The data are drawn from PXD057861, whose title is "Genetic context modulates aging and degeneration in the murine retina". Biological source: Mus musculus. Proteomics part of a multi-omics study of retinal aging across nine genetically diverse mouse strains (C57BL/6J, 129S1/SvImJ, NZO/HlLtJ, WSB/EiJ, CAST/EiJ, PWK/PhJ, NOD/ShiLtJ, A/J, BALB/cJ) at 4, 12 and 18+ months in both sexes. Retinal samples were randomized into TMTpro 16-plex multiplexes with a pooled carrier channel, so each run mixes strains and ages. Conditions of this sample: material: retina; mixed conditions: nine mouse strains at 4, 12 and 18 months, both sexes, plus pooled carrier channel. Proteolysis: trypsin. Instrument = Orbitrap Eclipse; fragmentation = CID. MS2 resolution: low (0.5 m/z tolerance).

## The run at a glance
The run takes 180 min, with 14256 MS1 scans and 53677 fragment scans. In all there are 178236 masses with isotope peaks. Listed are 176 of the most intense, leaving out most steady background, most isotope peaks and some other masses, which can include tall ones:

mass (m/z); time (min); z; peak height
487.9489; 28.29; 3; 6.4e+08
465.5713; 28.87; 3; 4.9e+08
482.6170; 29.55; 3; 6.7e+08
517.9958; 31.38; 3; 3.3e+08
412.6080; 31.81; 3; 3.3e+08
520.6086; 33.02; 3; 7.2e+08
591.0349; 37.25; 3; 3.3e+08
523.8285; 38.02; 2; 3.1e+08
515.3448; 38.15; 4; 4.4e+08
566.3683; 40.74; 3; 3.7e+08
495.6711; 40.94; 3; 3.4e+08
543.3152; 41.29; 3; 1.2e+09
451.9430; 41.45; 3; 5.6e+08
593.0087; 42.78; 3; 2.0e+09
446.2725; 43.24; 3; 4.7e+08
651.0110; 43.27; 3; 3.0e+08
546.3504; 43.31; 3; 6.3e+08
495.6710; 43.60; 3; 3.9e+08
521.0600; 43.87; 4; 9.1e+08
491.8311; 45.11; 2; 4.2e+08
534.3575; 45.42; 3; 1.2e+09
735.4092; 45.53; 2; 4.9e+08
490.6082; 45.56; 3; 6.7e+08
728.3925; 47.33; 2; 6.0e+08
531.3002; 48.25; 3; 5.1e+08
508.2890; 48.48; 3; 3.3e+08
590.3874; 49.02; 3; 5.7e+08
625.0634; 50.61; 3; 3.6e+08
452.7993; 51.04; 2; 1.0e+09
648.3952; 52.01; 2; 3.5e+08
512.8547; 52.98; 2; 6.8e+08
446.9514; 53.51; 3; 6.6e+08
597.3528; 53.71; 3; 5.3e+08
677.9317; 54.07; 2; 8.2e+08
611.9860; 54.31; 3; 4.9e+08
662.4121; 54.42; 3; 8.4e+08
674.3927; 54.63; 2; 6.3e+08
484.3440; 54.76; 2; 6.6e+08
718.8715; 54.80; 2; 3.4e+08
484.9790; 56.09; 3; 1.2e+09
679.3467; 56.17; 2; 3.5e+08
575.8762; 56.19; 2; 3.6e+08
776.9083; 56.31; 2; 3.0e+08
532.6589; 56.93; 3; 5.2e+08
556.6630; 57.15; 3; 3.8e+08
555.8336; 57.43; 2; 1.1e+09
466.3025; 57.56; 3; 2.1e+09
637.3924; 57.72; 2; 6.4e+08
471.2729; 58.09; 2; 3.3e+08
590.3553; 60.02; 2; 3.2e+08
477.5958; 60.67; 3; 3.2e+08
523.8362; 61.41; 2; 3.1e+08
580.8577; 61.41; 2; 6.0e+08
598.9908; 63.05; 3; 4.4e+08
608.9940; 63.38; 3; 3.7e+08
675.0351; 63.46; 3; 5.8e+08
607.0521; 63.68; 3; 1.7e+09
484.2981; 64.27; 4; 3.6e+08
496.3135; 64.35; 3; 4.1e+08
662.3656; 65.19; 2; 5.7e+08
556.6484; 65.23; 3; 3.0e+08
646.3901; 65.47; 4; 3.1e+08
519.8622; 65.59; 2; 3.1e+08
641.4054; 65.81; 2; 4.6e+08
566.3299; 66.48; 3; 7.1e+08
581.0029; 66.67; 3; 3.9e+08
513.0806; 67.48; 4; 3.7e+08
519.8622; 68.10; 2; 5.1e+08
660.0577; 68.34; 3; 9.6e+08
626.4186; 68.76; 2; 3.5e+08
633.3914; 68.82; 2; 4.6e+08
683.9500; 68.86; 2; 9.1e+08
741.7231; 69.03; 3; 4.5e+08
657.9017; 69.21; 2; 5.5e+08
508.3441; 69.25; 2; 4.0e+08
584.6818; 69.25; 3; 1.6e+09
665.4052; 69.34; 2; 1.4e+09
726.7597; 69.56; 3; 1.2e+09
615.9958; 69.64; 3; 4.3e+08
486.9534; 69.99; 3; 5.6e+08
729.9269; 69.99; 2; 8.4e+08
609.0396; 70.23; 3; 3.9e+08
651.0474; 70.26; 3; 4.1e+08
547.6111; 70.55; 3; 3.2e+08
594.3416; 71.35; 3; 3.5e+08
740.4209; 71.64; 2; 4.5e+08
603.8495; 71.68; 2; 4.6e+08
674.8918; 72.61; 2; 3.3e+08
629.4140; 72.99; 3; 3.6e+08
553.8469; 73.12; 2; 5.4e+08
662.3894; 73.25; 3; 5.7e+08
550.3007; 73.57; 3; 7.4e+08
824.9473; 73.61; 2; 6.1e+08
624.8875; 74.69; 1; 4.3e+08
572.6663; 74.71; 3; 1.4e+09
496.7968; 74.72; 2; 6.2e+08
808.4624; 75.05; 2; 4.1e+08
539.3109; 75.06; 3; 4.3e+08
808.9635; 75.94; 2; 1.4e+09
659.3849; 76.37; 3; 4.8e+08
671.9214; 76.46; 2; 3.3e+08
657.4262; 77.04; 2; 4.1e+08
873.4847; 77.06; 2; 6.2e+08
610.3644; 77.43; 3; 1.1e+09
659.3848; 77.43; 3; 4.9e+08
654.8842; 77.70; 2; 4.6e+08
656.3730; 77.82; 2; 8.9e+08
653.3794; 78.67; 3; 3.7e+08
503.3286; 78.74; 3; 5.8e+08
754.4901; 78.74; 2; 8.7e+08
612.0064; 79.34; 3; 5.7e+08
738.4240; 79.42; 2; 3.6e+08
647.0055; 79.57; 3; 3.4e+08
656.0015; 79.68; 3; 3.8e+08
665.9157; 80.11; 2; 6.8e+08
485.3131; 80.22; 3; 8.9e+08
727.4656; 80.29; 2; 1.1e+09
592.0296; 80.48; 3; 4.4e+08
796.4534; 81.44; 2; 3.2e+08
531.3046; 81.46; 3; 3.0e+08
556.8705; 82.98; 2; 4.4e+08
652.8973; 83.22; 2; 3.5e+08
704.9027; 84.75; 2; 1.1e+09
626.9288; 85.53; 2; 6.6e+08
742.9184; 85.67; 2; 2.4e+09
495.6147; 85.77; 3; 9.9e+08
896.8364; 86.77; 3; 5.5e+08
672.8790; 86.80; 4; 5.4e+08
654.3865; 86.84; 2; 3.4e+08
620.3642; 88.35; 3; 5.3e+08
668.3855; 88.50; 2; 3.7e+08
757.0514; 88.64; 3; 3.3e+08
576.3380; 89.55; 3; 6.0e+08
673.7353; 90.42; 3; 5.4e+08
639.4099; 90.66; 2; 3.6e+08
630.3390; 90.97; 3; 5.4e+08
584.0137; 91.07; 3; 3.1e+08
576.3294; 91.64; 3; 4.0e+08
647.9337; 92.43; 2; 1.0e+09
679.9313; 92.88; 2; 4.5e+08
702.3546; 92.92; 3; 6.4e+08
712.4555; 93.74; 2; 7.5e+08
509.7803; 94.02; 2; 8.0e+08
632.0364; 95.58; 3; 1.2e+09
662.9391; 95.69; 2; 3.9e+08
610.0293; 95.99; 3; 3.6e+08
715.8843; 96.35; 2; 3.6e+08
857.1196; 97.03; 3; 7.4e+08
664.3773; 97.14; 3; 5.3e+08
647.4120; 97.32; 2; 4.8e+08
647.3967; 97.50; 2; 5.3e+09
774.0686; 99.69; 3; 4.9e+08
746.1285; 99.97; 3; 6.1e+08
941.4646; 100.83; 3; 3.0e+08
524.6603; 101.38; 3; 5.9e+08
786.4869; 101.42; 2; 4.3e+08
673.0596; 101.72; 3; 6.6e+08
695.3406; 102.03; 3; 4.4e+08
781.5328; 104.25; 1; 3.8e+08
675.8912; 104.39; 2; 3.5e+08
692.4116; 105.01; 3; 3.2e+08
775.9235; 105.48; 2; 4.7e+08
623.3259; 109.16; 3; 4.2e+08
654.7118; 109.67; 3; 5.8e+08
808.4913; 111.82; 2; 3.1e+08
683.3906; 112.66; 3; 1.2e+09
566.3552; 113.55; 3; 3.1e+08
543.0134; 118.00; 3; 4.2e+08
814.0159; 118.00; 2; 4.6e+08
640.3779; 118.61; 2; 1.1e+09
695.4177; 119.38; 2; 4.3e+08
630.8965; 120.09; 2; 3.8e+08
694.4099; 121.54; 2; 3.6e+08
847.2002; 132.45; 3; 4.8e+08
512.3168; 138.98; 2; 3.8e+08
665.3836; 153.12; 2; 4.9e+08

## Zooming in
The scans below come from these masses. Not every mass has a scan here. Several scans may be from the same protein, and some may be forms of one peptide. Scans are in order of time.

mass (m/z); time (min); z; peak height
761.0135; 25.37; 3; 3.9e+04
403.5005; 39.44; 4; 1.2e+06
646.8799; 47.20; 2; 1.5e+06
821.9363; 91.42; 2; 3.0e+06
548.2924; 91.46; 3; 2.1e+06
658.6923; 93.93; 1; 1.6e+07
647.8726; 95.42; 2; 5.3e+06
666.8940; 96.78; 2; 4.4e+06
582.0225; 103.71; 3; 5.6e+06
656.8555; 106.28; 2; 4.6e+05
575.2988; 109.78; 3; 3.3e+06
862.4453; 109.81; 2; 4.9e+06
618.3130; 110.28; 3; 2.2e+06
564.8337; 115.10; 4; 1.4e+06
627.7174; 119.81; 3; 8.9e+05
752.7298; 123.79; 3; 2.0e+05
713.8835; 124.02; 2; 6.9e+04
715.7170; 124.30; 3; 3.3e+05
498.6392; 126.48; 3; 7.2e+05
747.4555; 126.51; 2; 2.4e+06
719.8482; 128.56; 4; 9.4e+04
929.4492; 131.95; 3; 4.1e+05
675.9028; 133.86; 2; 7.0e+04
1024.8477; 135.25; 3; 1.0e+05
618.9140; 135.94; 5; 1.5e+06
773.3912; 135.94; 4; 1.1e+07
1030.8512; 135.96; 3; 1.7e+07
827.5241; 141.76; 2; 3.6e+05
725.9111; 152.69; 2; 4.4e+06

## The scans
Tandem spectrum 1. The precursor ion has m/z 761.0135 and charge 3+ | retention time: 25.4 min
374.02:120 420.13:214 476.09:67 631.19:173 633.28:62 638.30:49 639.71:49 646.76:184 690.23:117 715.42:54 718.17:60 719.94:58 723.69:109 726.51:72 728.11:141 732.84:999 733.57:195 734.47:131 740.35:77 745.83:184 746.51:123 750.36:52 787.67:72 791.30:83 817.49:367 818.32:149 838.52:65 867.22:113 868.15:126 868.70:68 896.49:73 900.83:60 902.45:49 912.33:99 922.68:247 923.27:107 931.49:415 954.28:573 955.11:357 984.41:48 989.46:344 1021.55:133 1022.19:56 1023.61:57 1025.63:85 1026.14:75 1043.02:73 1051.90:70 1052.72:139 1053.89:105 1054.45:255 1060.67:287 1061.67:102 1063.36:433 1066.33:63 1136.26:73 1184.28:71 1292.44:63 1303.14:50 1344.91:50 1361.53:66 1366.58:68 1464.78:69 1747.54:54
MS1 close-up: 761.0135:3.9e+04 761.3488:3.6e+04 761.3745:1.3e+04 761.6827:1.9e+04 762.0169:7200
Peak identities:
- 374.02: y4
- 420.13: b1
- 631.19: b9^2
- 633.28: y7
- 646.76: y13^2
- 690.23: y8
- 723.69: y15-18^2
- 732.84: y15^2
- 745.83: b11^2
- 791.30: y9
- 817.49: b5
- 818.32: b5+i
- 867.22: y18^2
- 868.15: b14^2
- 902.45: y10-18
- 922.68: y19-18^2 or y19-17^2
- 931.49: y19^2
- 954.28: b16^2
- 989.46: b7
- 1021.55: y11
- 1025.63: b18^2
- 1054.45: b19^2
- 1136.26: y12
- 1292.44: y13
- 1361.53: b10
- 1464.78: y15
Assignment: (tmtpro)-DQGPDGDRDTETGSGDAAGR
Probability correct: 0.99
Next best: none
Protein: Anoctamin-8 (Ano8, Q6PB70)

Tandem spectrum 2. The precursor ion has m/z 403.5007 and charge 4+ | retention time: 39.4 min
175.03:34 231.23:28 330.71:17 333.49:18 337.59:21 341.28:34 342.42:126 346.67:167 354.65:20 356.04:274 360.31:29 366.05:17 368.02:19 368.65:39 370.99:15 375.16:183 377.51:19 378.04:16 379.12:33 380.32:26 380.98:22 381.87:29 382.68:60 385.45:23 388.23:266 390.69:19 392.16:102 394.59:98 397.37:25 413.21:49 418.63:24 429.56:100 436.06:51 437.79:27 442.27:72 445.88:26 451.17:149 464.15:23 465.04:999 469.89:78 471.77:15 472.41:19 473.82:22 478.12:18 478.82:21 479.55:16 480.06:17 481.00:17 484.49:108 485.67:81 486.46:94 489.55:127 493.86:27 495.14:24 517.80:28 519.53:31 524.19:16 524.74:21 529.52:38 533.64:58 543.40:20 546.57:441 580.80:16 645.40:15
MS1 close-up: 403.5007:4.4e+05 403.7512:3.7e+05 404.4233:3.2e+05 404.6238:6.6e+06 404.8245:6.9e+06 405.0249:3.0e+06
Peak identities:
- 342.42: y6^2
- 356.04: b7^3
- 375.16: y3 or b8^3
- 429.56: b5^2
- 465.04: b6^2
- 469.89: y9^2
- 489.55: y4
- 546.57: y5
Assignment: (tmtpro)-RVLIAAHGNSLR
Probability correct: 0.99
Next best: none
Protein: Phosphoglycerate mutase 1 (Pgam1, Q9DBJ1) (or a close relative)

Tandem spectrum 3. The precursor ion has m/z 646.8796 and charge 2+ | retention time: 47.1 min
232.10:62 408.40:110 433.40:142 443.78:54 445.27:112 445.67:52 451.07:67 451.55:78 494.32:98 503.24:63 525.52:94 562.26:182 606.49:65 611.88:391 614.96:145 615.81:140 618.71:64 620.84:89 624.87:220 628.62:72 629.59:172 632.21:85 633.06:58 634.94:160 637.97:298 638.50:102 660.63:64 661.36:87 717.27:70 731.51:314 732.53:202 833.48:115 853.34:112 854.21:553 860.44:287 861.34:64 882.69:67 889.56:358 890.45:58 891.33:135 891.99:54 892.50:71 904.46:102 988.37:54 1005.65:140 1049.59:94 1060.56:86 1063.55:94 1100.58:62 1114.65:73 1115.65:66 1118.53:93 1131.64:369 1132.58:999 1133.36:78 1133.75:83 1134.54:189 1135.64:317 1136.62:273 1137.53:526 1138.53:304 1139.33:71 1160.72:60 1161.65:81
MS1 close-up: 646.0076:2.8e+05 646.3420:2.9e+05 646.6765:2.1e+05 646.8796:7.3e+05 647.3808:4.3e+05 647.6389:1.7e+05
Peak identities:
- 433.40: b1
- 562.26: b2
- 632.21: y6
- 637.97: prec-18^2
- 661.36: b3
- 731.51: y7
- 833.48: b5
- 860.44: y8
- 861.34: y8+i
- 904.46: b6
- 1005.65: b7
- 1100.58: b8-18
- 1118.53: b8
Assignment: (tmtpro)-QEVATATLR
Probability correct: 0.99
Next best: none
Protein: Sterile alpha motif domain-containing protein 11 (Samd11, Q1RNF8)

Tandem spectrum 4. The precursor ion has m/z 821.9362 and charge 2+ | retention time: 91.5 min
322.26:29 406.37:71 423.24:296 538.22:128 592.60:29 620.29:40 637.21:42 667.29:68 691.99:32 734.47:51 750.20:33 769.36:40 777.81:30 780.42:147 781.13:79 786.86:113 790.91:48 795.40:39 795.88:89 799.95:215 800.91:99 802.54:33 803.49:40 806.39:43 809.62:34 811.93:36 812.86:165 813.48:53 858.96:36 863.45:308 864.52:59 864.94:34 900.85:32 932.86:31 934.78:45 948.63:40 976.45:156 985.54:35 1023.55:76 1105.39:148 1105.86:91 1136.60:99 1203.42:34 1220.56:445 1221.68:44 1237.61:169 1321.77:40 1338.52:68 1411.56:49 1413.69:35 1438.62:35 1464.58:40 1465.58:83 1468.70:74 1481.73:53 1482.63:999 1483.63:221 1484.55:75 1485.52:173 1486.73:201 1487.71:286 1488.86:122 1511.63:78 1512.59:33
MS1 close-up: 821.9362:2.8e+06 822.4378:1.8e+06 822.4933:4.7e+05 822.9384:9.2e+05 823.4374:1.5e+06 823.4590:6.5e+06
Peak identities:
- 322.26: y2
- 406.37: b1
- 423.24: y3
- 538.22: y4
- 620.29: b3
- 667.29: y5
- 734.47: b4
- 780.42: y6
- 812.86: prec-18^2
- 863.45: b5
- 864.52: b5+i
- 948.63: a6
- 976.45: b6
- 1023.55: y8
- 1136.60: y9
- 1220.56: b8
- 1221.68: b8+i
- 1237.61: y10
- 1321.77: b9
- 1468.70: b10
Assignment: (tmtpro)-TTINEIEDTFR
Probability correct: 0.99
Next best: none
Protein: V-type proton ATPase subunit F (Atp6v1f, Q9D1K2)

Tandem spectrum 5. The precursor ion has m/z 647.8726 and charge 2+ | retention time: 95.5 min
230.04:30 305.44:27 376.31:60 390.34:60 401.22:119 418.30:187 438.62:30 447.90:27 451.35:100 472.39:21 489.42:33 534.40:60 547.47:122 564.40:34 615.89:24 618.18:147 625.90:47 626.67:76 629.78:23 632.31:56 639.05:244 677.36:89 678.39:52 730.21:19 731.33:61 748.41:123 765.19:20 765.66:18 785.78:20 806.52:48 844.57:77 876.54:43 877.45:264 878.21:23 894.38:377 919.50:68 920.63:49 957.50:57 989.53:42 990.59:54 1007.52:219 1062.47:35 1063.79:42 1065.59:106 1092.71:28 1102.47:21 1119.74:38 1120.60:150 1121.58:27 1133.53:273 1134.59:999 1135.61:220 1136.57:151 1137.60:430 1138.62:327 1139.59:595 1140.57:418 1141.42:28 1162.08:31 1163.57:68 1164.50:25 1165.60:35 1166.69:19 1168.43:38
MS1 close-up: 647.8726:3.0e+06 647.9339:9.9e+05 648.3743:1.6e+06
Peak identities:
- 390.34: a1
- 401.22: y3
- 418.30: b1
- 547.47: b2
- 639.05: prec-18^2
- 678.39: b3
- 731.33: y6-17
- 748.41: y6
- 876.54: b5-18
- 877.45: y7
- 894.38: b5
- 989.53: b6-18
- 1007.52: b6
- 1120.60: b7
- 1121.58: b7+i
Assignment: (tmtpro)-LEMSELLR
Probability correct: 0.99
Next best: none
Protein: Sterile alpha motif domain-containing protein 11 (Samd11, Q1RNF8)

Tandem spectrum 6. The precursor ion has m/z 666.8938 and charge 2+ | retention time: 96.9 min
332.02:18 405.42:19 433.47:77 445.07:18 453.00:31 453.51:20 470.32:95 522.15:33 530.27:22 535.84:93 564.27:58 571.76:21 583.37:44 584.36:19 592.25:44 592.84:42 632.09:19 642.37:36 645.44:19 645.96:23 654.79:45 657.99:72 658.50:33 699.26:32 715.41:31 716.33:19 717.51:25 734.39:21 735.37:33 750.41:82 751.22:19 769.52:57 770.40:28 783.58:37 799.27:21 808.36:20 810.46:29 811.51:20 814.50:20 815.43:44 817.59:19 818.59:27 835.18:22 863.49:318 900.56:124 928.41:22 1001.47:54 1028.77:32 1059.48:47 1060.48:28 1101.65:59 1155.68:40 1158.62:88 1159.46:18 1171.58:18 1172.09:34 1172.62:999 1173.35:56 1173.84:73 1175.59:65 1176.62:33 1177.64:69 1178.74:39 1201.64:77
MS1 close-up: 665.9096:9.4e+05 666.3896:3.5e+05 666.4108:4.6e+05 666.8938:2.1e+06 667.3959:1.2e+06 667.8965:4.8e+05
Peak identities:
- 470.32: y4
- 564.27: b2
- 583.37: y5
- 584.36: y5+i
- 657.99: prec-18^2
- 750.41: b3
- 751.22: b3+i
- 769.52: y6
- 770.40: y6+i
- 863.49: b4
- 900.56: y7
- 1158.62: b7
- 1159.46: b7+i
Assignment: (tmtpro)-QMWLPVVR
Probability correct: 0.99
Next best: none
Protein: Phosphoglycerate mutase 1 (Pgam1, Q9DBJ1)

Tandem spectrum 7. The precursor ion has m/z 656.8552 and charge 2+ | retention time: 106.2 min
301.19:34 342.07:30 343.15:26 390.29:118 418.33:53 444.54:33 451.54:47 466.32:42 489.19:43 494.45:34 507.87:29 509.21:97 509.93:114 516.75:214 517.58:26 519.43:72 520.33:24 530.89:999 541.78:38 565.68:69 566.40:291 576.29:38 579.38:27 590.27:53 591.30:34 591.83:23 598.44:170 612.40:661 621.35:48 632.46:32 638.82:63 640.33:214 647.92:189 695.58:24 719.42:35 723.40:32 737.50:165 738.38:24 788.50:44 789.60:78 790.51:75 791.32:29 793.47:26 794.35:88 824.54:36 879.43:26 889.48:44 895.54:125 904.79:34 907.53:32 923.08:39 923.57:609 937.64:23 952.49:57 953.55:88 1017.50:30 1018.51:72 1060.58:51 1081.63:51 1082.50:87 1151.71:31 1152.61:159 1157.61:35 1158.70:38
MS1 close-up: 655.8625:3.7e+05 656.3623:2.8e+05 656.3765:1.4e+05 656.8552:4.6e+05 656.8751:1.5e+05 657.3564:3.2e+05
Peak identities:
- 390.29: y3 or a1
- 418.33: b1
- 530.89: b6^2
- 576.29: y4
- 612.40: b7^2
- 647.92: prec-18^2
- 719.42: b4-18
- 723.40: y5
- 737.50: b4
- 738.38: b4+i
- 824.54: y6
- 895.54: y7
- 923.57: b5
- 1060.58: b6
Assignment: (tmtpro)-LATFWHYA
Probability correct: 0.99
Next best: none
Protein: ATP synthase F(0) complex subunit g, mitochondrial (Atp5mg, Q9CPQ8)

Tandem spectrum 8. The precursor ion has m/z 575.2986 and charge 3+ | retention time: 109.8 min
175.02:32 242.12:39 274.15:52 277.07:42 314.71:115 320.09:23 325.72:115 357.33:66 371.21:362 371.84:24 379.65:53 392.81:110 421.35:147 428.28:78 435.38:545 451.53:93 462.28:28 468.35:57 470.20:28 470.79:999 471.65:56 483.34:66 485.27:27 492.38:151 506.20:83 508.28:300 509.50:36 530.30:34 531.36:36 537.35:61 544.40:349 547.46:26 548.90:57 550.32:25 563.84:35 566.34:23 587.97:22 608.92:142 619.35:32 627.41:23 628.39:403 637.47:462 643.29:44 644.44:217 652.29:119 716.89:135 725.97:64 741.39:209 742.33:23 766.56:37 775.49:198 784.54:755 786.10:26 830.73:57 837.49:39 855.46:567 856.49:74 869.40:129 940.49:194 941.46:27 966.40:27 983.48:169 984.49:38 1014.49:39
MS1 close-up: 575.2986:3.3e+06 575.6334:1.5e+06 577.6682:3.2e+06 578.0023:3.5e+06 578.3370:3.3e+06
Peak identities:
- 274.15: y2
- 314.71: b2^2
- 371.21: b3^2
- 392.81: y6^2
- 421.35: y3
- 428.28: y7^2
- 435.38: b4^2
- 468.35: b1
- 470.79: b5^2
- 492.38: y8^2
- 508.28: y4
- 544.40: b6^2
- 548.90: y9^2
- 608.92: b7^2
- 619.35: y5-18
- 628.39: b2
- 637.47: y5
- 652.29: b8^2
- 716.89: b9-18^2
- 725.97: b9^2
- 741.39: b3
- 742.33: b3+i
- 775.49: b10^2
- 784.54: y6
- 855.46: y7
- 856.49: y7+i
- 869.40: b4
- 940.49: b5
- 941.46: b5+i
- 983.48: y8
- 984.49: y8+i
Assignment: (tmtpro)-YC(cam)IQAFESFVR
Probability correct: 0.99
Next best: none
Protein: Cullin-associated NEDD8-dissociated protein 1 (Cand1, Q6ZQ38)

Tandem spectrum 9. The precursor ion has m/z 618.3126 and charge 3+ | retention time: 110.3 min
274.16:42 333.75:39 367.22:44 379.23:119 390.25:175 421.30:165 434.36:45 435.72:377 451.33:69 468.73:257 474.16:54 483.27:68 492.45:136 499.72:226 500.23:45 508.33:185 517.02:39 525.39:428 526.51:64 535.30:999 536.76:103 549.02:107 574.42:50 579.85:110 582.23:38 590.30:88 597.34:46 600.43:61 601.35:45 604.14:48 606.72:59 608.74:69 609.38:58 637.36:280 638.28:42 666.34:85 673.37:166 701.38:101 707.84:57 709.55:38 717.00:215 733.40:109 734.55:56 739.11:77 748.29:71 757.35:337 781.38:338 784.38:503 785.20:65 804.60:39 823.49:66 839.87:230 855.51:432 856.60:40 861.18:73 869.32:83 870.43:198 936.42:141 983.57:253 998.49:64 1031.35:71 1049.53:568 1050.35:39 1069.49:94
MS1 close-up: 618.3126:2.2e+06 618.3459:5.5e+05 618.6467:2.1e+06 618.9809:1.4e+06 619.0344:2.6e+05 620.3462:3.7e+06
Against scan 8, the neutral mass is about 129.04 Da heavier. Shared peaks include that scan's y3, y4, y5, y6, y7, y8, y8^2 and y9^2. Moved by the same mass, divided by the ion's charge: scan 8's b1 to 597.34 (b2 here), b2 to 757.35 (b3 here), b2^2 to 379.23 (b3^2 here), b3 to 870.43 (b4 here), b3^2 to 435.72 (b4^2 here).
Peak identities:
- 274.16: y2
- 379.23: b3^2
- 421.30: y3
- 434.36: b1
- 435.72: b4^2
- 492.45: y8^2
- 508.33: y4
- 535.30: b6^2
- 549.02: y9^2
- 597.34: b2
- 637.36: y5
- 638.28: y5+i
- 673.37: b8^2
- 701.38: y11-18^2
- 707.84: b9-18^2
- 717.00: b9^2
- 757.35: b3
- 781.38: b10-18^2
- 784.38: y6
- 785.20: y6+i
- 839.87: b11^2
- 855.51: y7
- 856.60: y7+i
- 870.43: b4
- 983.57: y8
- 998.49: b5
- 1069.49: b6
Assignment: (tmtpro)-EYC(cam)IQAFESFVR
Probability correct: 0.99
Next best: none
Protein: Cullin-associated NEDD8-dissociated protein 1 (Cand1, Q6ZQ38)

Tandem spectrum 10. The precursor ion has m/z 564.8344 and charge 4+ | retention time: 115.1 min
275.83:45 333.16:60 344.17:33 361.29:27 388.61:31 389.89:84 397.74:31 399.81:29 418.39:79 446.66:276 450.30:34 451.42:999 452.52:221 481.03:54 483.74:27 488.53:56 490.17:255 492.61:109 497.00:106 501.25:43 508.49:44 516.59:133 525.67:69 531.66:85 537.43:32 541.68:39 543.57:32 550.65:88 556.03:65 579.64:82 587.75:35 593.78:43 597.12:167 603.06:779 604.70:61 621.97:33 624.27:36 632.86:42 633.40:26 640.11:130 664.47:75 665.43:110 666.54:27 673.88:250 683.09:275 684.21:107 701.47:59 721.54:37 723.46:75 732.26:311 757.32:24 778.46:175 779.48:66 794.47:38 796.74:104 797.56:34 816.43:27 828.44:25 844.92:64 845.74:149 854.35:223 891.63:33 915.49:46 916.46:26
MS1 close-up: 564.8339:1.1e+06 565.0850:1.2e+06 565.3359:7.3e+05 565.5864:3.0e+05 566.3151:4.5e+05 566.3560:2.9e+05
Peak identities:
- 389.89: b5^2
- 418.39: b1
- 451.42: y1
- 452.52: y1+i
- 497.00: y6^2
- 516.59: b8-18^2
- 537.43: a2
- 640.11: y9^2
- 664.47: b3
- 665.43: y3
- 666.54: y3+i
- 721.54: b4
- 732.26: b12^2
- 778.46: b5
- 779.48: b5+i
- 794.47: y4
- 796.74: b13^2
- 854.35: b14^2
- 891.63: b6
Assignment: (tmtpro)-IFVGGLSANTVVEDVK(tmtpro)
Probability correct: 0.99
Next best: none
Protein: RNA-binding protein Musashi homolog 2 (Msi2, Q920Q6)

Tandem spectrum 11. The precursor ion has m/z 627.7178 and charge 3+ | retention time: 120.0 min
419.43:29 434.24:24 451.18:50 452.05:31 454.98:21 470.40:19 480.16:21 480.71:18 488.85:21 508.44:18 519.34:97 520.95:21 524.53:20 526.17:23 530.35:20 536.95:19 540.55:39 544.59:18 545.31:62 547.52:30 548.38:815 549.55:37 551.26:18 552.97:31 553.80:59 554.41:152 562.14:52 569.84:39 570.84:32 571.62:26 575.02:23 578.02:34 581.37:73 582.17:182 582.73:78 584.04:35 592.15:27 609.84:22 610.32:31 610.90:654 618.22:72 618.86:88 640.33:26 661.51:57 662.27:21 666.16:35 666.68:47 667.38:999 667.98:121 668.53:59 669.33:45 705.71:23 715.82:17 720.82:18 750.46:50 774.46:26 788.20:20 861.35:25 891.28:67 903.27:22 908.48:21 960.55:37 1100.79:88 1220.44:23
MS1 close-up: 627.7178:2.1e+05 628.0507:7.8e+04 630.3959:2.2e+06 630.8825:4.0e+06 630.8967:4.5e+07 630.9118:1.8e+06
Peak identities:
- 548.38: y2
- 549.55: y2+i
- 661.51: y3
- 667.38: b9^2
- 774.46: y4
- 960.55: b6
Assignment: (tmtpro)-DIELQGFLIPK(tmtpro)
Probability correct: 0.90
Next best: none
Protein: Cytochrome P450 (Cyp2d22, Q9JKY7)

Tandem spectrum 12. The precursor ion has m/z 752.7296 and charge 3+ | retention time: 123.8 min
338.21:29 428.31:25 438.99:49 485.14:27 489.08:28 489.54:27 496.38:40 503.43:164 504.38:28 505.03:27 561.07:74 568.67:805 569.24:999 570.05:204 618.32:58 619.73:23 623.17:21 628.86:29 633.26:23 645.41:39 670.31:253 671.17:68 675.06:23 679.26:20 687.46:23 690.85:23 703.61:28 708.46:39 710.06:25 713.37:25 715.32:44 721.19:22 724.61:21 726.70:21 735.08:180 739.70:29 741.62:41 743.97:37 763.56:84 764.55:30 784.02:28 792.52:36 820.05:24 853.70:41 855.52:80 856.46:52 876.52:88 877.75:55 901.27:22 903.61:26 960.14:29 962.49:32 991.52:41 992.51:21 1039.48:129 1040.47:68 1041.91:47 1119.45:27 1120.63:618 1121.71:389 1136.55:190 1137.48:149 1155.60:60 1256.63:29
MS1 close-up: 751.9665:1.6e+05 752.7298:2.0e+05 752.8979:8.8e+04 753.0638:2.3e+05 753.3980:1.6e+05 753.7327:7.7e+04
Peak identities:
- 338.21: y2
- 503.43: b2
- 504.38: b2+i
- 569.24: y9^2
- 645.41: y4
- 690.85: y11^2
- 763.56: b4
- 764.55: b4+i
- 855.52: y6
- 856.46: y6+i
- 876.52: b5
- 960.14: b14^2
- 991.52: b6
- 992.51: b6+i
- 1039.48: y8
- 1040.47: y8+i
- 1120.63: b7
- 1121.71: b7+i
- 1136.55: y9
- 1137.48: y9+i
Assignment: (tmtpro)-VVPYLDEPPSPLC(cam)FYR
Probability correct: 0.99
Next best: none
Protein: Bifunctional peptidase and (3S)-lysyl hydroxylase Jmjd7 (Jmjd7, P0C872)

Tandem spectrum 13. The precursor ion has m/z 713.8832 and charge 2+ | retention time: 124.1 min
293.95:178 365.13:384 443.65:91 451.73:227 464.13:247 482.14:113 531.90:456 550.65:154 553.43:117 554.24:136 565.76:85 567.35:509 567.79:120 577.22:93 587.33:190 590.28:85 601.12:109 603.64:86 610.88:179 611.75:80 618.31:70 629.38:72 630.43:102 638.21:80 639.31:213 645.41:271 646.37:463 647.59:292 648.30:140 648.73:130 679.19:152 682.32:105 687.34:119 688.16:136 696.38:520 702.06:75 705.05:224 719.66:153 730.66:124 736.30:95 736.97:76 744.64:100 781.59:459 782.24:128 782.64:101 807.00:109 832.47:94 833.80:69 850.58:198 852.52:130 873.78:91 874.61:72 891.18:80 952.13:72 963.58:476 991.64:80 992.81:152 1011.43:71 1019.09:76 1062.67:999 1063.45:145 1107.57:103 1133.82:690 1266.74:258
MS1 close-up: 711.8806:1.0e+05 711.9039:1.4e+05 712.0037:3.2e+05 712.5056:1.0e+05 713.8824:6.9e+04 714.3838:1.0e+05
Peak identities:
- 293.95: y2
- 365.13: y3
- 464.13: y4
- 553.43: b2
- 577.22: y5
- 705.05: prec-18^2
- 832.47: b5-18
- 850.58: b5
- 963.58: b6
- 1062.67: b7
- 1133.82: b8
Assignment: (tmtpro)-TFPSLLVAC(cam)D
Probability correct: 0.99
Next best: none
Protein: Delta-aminolevulinic acid dehydratase (Alad, P10518)

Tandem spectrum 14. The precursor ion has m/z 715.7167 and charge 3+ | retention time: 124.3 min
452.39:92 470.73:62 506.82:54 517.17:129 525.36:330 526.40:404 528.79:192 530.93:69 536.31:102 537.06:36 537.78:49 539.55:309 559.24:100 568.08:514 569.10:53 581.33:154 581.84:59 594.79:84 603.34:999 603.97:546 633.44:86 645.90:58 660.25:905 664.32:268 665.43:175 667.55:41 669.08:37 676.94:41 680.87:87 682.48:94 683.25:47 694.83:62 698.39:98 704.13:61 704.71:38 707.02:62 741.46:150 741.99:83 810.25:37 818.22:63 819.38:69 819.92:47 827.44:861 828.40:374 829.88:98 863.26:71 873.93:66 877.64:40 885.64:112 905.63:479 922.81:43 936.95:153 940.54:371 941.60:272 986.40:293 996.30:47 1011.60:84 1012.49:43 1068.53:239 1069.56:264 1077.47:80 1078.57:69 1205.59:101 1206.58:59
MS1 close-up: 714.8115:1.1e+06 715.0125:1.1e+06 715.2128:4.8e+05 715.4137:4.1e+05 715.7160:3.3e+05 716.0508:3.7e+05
Peak identities:
- 470.73: y7^2
- 536.31: y4
- 568.08: b8^2
- 581.33: b2
- 603.34: b9^2
- 660.25: b10^2
- 664.32: y5
- 682.48: b3
- 694.83: y12-18^2
- 741.46: b11^2
- 827.44: y6
- 828.40: y6+i
- 936.95: b14^2
- 940.54: y7
- 941.60: y7+i
- 986.40: b15^2
- 1011.60: y8
- 1012.49: y8+i
- 1068.53: y9
- 1077.47: b7
- 1078.57: b7+i
- 1205.59: b9
- 1206.58: b9+i
Assignment: (tmtpro)-YITGD(-h2o)QLGALYQDFVR
Probability correct: 0.35
Next best: none
Protein: Gamma-enolase (Eno2, P17183), if the peptide is right

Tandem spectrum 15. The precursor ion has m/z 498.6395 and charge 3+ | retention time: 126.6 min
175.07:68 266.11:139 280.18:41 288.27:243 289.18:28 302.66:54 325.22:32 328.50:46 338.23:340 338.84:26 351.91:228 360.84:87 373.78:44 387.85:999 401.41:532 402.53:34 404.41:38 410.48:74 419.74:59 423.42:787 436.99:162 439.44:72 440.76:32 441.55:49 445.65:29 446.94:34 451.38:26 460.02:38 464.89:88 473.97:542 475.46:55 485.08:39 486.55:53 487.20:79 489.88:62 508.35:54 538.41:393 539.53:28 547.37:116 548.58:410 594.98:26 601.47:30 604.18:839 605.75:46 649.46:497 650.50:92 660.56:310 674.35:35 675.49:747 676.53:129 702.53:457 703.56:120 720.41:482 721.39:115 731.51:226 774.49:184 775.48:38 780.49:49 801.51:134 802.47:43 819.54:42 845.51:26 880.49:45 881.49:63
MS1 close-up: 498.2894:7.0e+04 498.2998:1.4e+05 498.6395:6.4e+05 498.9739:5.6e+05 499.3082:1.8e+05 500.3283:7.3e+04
Peak identities:
- 175.07: y1
- 288.27: y2
- 325.22: y5^2
- 351.91: y6-18^2
- 360.84: y6^2
- 387.85: b5^2
- 401.41: y3
- 402.53: y3+i
- 404.41: b1
- 410.48: y7^2
- 423.42: b6^2
- 436.99: y8-18^2
- 464.89: b7-18^2
- 473.97: b7^2
- 475.46: b2
- 538.41: b8-18^2
- 547.37: b8^2
- 548.58: y4
- 604.18: b9^2
- 649.46: y5
- 650.50: y5+i
- 660.56: b10^2
- 675.49: b4
- 676.53: b4+i
- 720.41: y6
- 721.39: y6+i
- 774.49: b5
- 775.48: b5+i
- 801.51: y7-18
- 802.47: y7-18+i
- 819.54: y7
- 845.51: b6
Assignment: (tmtpro)-VAEAVATFLIR
Probability correct: 0.99
Next best: none
Protein: Protein phosphatase methylesterase 1 (Ppme1, Q8BVQ5)

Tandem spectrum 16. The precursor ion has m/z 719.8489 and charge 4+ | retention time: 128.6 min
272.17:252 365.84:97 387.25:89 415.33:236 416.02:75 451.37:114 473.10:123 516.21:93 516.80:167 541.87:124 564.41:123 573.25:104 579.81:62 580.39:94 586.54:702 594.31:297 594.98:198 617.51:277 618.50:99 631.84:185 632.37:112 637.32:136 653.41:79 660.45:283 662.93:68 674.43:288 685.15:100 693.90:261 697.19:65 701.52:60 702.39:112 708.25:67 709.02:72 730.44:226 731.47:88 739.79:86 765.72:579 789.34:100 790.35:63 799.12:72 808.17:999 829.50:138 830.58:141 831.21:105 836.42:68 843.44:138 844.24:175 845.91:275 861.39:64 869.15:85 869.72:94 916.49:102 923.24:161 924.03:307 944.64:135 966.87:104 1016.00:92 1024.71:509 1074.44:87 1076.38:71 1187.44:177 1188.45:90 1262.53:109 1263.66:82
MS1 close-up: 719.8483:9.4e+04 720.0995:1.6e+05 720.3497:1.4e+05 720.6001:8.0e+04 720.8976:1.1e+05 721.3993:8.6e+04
Peak identities:
- 272.17: y2
- 387.25: y3
- 573.25: y4
- 594.31: y9^2
- 617.51: b4
- 618.50: b4+i
- 660.45: y5
- 674.43: y10^2
- 709.02: b12^2
- 730.44: b5
- 731.47: b5+i
- 765.72: b13^2
- 789.34: y6
- 790.35: y6+i
- 808.17: y13^2
- 829.50: b6
- 836.42: b14-18^2
- 843.44: y14^2
- 845.91: b14^2
- 923.24: y15^2
- 944.64: b7
- 966.87: y16^2
- 1024.71: y17^2
- 1074.44: y18^2
- 1187.44: y9
- 1188.45: y9+i
- 1262.53: b10
- 1263.66: b10+i
Assignment: (tmtpro)-ALGALVDSC(cam)APGLC(cam)PDWESWDPR
Probability correct: 0.99
Next best: none
Protein: Filamin-B (Flnb, Q80X90)

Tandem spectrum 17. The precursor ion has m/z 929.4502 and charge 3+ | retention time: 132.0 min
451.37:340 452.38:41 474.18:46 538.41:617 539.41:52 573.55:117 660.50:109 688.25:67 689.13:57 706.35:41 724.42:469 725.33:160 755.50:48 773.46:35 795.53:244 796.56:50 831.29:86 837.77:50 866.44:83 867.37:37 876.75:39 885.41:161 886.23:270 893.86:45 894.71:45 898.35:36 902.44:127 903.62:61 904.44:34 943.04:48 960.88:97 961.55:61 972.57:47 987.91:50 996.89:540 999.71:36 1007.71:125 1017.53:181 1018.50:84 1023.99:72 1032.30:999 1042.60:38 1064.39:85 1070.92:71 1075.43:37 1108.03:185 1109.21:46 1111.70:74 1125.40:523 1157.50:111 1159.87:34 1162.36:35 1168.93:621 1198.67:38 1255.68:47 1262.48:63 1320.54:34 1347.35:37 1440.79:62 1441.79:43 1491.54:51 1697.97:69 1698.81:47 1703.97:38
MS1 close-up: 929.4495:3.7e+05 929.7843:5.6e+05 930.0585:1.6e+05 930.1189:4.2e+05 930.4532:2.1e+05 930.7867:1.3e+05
Peak identities:
- 451.37: y1
- 452.38: y1+i
- 474.18: b4
- 538.41: y2
- 539.41: y2+i
- 573.55: b5
- 660.50: b6
- 724.42: y3
- 725.33: y3+i
- 755.50: b7-18
- 773.46: b7
- 795.53: y4
- 796.56: y4+i
- 866.44: y5
- 867.37: y5+i
- 885.41: y12^2 or b8-17
- 902.44: b8
- 903.62: b8+i
- 943.04: y13^2
- 960.88: b16^2
- 996.89: b17^2
- 1007.71: y14^2
- 1017.53: b9
- 1018.50: b9+i
- 1032.30: b18^2
- 1064.39: y15^2
- 1125.40: b19^2
- 1157.50: y17^2
- 1168.93: b20^2
Assignment: NYPVVSIEDPFDQDDWAAWSK(tmtpro)
Probability correct: 0.99
Next best: none
Protein: Gamma-enolase (Eno2, P17183)

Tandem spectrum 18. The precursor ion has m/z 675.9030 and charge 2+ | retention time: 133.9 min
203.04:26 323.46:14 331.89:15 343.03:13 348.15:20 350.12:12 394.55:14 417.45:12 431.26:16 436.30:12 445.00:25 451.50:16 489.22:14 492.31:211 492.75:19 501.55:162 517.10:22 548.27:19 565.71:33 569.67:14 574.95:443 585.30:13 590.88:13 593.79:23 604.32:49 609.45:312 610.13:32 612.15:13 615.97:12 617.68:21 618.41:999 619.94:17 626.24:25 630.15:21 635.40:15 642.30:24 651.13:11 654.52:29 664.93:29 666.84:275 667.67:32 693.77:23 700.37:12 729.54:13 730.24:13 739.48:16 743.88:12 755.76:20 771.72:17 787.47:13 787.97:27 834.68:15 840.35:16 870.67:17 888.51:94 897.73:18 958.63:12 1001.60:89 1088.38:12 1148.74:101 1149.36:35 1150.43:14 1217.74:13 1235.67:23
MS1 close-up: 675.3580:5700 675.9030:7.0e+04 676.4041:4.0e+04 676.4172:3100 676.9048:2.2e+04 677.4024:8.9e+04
Peak identities:
- 203.04: y2
- 604.32: y6-17
- 666.84: prec-18^2
- 888.51: b6
- 1001.60: b7
- 1148.74: b8
- 1235.67: b9
Assignment: (tmtpro)-ALQLGTLFSP
Probability correct: 0.99
Next best: none
Protein: Enoyl-CoA delta isomerase 1, mitochondrial (Eci1, P42125)

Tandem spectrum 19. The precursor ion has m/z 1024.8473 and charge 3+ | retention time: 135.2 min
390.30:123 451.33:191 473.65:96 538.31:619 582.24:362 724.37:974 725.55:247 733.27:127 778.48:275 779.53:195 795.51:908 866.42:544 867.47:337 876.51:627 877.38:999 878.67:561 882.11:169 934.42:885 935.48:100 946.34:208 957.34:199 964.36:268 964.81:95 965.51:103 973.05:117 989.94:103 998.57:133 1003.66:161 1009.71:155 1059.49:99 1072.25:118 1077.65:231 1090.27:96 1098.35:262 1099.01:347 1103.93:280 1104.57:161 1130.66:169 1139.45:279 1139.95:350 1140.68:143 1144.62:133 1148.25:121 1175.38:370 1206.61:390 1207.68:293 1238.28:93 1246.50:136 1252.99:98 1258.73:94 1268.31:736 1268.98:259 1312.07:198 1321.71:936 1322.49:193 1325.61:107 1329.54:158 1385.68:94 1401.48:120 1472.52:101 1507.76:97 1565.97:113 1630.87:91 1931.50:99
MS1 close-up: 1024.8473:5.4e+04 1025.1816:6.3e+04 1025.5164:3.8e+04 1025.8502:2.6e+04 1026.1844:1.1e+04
Peak identities:
- 451.33: y1
- 538.31: y2
- 582.24: b2
- 724.37: y3
- 725.55: y3+i
- 778.48: b4
- 795.51: y4
- 866.42: y5
- 867.47: y5+i
- 876.51: y12^2
- 877.38: b5
- 934.42: y13^2
- 946.34: b6-18
- 964.36: b6
- 998.57: y14^2
- 1059.49: b7-18
- 1077.65: b7
- 1099.01: y16^2
- 1103.93: b16^2
- 1130.66: b17-18^2
- 1139.95: b17^2
- 1148.25: y17^2
- 1175.38: b18^2
- 1206.61: b8
- 1207.68: b8+i
- 1246.50: y19^2
- 1268.31: b19^2
- 1312.07: b20^2
- 1321.71: b9
- 1507.76: y10
Assignment: (tmtpro)-NYPVVSIEDPFD(-h2o)QDDWAAWSK(tmtpro)
Probability correct: 0.30
Next best: (tmtpro)-NYPVVSIEDPFDQD(-h2o)DWAAWSK(tmtpro) (confidence 0.30); (tmtpro)-NYPVVSIEDPFDQDD(-h2o)WAAWSK(tmtpro) (confidence 0.30)
Protein: Gamma-enolase (Eno2, P17183)

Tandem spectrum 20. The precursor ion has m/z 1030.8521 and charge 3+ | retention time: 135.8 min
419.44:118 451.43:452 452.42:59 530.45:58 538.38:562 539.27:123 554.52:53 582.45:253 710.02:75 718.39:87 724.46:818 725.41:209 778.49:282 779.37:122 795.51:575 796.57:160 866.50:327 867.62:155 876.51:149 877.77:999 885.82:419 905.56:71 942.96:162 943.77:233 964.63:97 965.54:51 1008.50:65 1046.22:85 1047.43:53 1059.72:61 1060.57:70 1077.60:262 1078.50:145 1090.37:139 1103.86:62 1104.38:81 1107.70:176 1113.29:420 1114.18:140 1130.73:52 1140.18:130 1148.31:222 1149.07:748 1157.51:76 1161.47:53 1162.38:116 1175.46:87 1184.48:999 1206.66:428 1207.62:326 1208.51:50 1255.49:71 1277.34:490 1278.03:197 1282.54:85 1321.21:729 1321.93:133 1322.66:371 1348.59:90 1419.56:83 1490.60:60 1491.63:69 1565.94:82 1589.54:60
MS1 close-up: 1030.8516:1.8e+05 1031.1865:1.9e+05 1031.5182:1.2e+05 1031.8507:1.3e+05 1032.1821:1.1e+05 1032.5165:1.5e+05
Against scan 17, the neutral mass is about 304.21 Da heavier. The peaks in common include that scan's y1, y2, y3, y4, y5 and y13^2. Moved by the same mass, divided by the ion's charge: scan 17's b4 to 778.49, b6 to 964.63, b7 to 1077.60, b16^2 to 1113.29, b18^2 to 1184.48.
Peak identities:
- 451.43: y1
- 452.42: y1+i
- 538.38: y2
- 539.27: y2+i
- 582.45: b2
- 710.02: b10^2
- 724.46: y3
- 725.41: y3+i
- 778.49: b4
- 779.37: b4+i
- 795.51: y4
- 796.57: y4+i
- 866.50: y5
- 867.62: y5+i
- 876.51: y12-18^2
- 885.82: y12^2
- 942.96: y13^2
- 964.63: b6
- 965.54: b6+i
- 1059.72: b7-18
- 1060.57: b7-17
- 1077.60: b7
- 1078.50: b7+i
- 1107.70: y16^2
- 1113.29: b16^2
- 1148.31: y17-18^2 or b17^2
- 1184.48: b18^2
- 1206.66: b8 or y18^2
- 1255.49: y19^2
- 1277.34: b19^2
- 1282.54: y8
- 1565.94: b11
Assignment: (tmtpro)-NYPVVSIEDPFDQDDWAAWSK(tmtpro)
Probability correct: 0.99
Next best: none
Protein: Gamma-enolase (Eno2, P17183)

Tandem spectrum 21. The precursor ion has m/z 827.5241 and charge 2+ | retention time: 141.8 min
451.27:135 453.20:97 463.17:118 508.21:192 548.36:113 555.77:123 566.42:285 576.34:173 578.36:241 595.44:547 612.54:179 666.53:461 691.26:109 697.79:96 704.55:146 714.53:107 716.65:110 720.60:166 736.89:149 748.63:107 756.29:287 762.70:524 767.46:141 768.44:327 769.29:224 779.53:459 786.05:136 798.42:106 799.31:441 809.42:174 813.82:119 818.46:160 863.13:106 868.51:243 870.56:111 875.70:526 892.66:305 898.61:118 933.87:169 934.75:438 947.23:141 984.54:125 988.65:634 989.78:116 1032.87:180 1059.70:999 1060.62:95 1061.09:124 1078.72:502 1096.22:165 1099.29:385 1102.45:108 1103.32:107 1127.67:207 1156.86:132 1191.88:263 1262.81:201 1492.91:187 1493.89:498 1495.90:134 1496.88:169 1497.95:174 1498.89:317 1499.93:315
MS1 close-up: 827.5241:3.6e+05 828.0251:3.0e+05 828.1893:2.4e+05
Peak identities:
- 548.36: a3
- 576.34: b3
- 595.44: y5
- 666.53: y6
- 779.53: y7
- 818.46: prec-18^2
- 875.70: b5
- 892.66: y8
- 988.65: b6
- 989.78: b6+i
- 1059.70: b7
- 1060.62: b7+i
- 1078.72: y9
- 1156.86: b8
- 1191.88: y10
- 1262.81: y11
Assignment: (tmtpro)-SALWLLAPPLLR
Probability correct: 0.99
Next best: none
Protein: PSD-95 beta (Q6XVF6)

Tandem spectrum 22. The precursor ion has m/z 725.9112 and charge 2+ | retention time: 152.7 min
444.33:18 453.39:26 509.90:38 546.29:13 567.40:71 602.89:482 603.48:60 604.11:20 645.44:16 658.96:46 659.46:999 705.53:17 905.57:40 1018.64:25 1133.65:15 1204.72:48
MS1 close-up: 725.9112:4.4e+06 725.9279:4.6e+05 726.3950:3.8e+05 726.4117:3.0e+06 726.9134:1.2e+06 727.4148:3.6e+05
Peak identities:
- 546.29: y5
- 705.53: b3
- 905.57: b5
- 1018.64: b6
- 1133.65: b7
- 1204.72: b8
Assignment: (tmtpro)-TLWTVLDAID
Probability correct: 0.90
Next best: none
Protein: Phosphoglycerate mutase 1 (Pgam1, Q9DBJ1)

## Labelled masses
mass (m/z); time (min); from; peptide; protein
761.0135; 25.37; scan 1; (tmtpro)-DQGPDGDRDTETGSGDAAGR; Ano8
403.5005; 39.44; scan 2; (tmtpro)-RVLIAAHGNSLR; Pgam1 (or a close relative)
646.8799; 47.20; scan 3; (tmtpro)-QEVATATLR; Samd11
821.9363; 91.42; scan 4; (tmtpro)-TTINEIEDTFR; Atp6v1f
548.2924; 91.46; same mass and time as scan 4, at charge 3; (tmtpro)-TTINEIEDTFR; Atp6v1f
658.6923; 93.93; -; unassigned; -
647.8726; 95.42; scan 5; (tmtpro)-LEMSELLR; Samd11
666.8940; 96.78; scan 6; (tmtpro)-QMWLPVVR; Pgam1
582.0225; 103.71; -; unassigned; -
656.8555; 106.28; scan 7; (tmtpro)-LATFWHYA; Atp5mg
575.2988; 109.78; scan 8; (tmtpro)-YC(cam)IQAFESFVR; Cand1
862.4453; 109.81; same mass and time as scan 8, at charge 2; (tmtpro)-YC(cam)IQAFESFVR; Cand1
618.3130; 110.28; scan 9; (tmtpro)-EYC(cam)IQAFESFVR; Cand1
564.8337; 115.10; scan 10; (tmtpro)-IFVGGLSANTVVEDVK(tmtpro); Msi2
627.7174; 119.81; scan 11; (tmtpro)-DIELQGFLIPK(tmtpro); Cyp2d22
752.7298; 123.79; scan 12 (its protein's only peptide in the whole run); (tmtpro)-VVPYLDEPPSPLC(cam)FYR; Jmjd7 (rests on one peptide)
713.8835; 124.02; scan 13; (tmtpro)-TFPSLLVAC(cam)D; Alad
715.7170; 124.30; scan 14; (tmtpro)-YITGD(-h2o)QLGALYQDFVR (only a guess); Eno2, if the peptide is right
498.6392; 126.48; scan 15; (tmtpro)-VAEAVATFLIR; Ppme1
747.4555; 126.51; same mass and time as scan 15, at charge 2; (tmtpro)-VAEAVATFLIR; Ppme1
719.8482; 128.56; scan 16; (tmtpro)-ALGALVDSC(cam)APGLC(cam)PDWESWDPR; Flnb
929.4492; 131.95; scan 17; NYPVVSIEDPFDQDDWAAWSK(tmtpro); Eno2
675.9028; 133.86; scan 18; (tmtpro)-ALQLGTLFSP; Eci1
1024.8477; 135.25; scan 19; (tmtpro)-NYPVVSIEDPFD(-h2o)QDDWAAWSK(tmtpro) (site uncertain); Eno2
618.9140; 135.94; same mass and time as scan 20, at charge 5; (tmtpro)-NYPVVSIEDPFDQDDWAAWSK(tmtpro); Eno2
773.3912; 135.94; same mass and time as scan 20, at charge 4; (tmtpro)-NYPVVSIEDPFDQDDWAAWSK(tmtpro); Eno2
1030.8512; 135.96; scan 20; (tmtpro)-NYPVVSIEDPFDQDDWAAWSK(tmtpro); Eno2
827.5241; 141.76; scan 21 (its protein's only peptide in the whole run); (tmtpro)-SALWLLAPPLLR; PSD-95 beta (Q6XVF6) (rests on one peptide)
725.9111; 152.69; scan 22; (tmtpro)-TLWTVLDAID; Pgam1

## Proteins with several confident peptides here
- Scans 2, 6 and 22: 3 peptides of Phosphoglycerate mutase 1 (Pgam1, Q9DBJ1). These scans cover residues 66-83 and 180-191 of its 254 residues. 1 of the peptides could also come from a close relative.
- Scans 3 and 5: 2 peptides of Sterile alpha motif domain-containing protein 11 (Samd11, Q1RNF8). These scans cover residues 103-111 and 217-224 of its 542 residues.
- Scans 8 and 9: 2 peptides of Cullin-associated NEDD8-dissociated protein 1 (Cand1, Q6ZQ38). These scans cover residues 273-284 of its 1230 residues.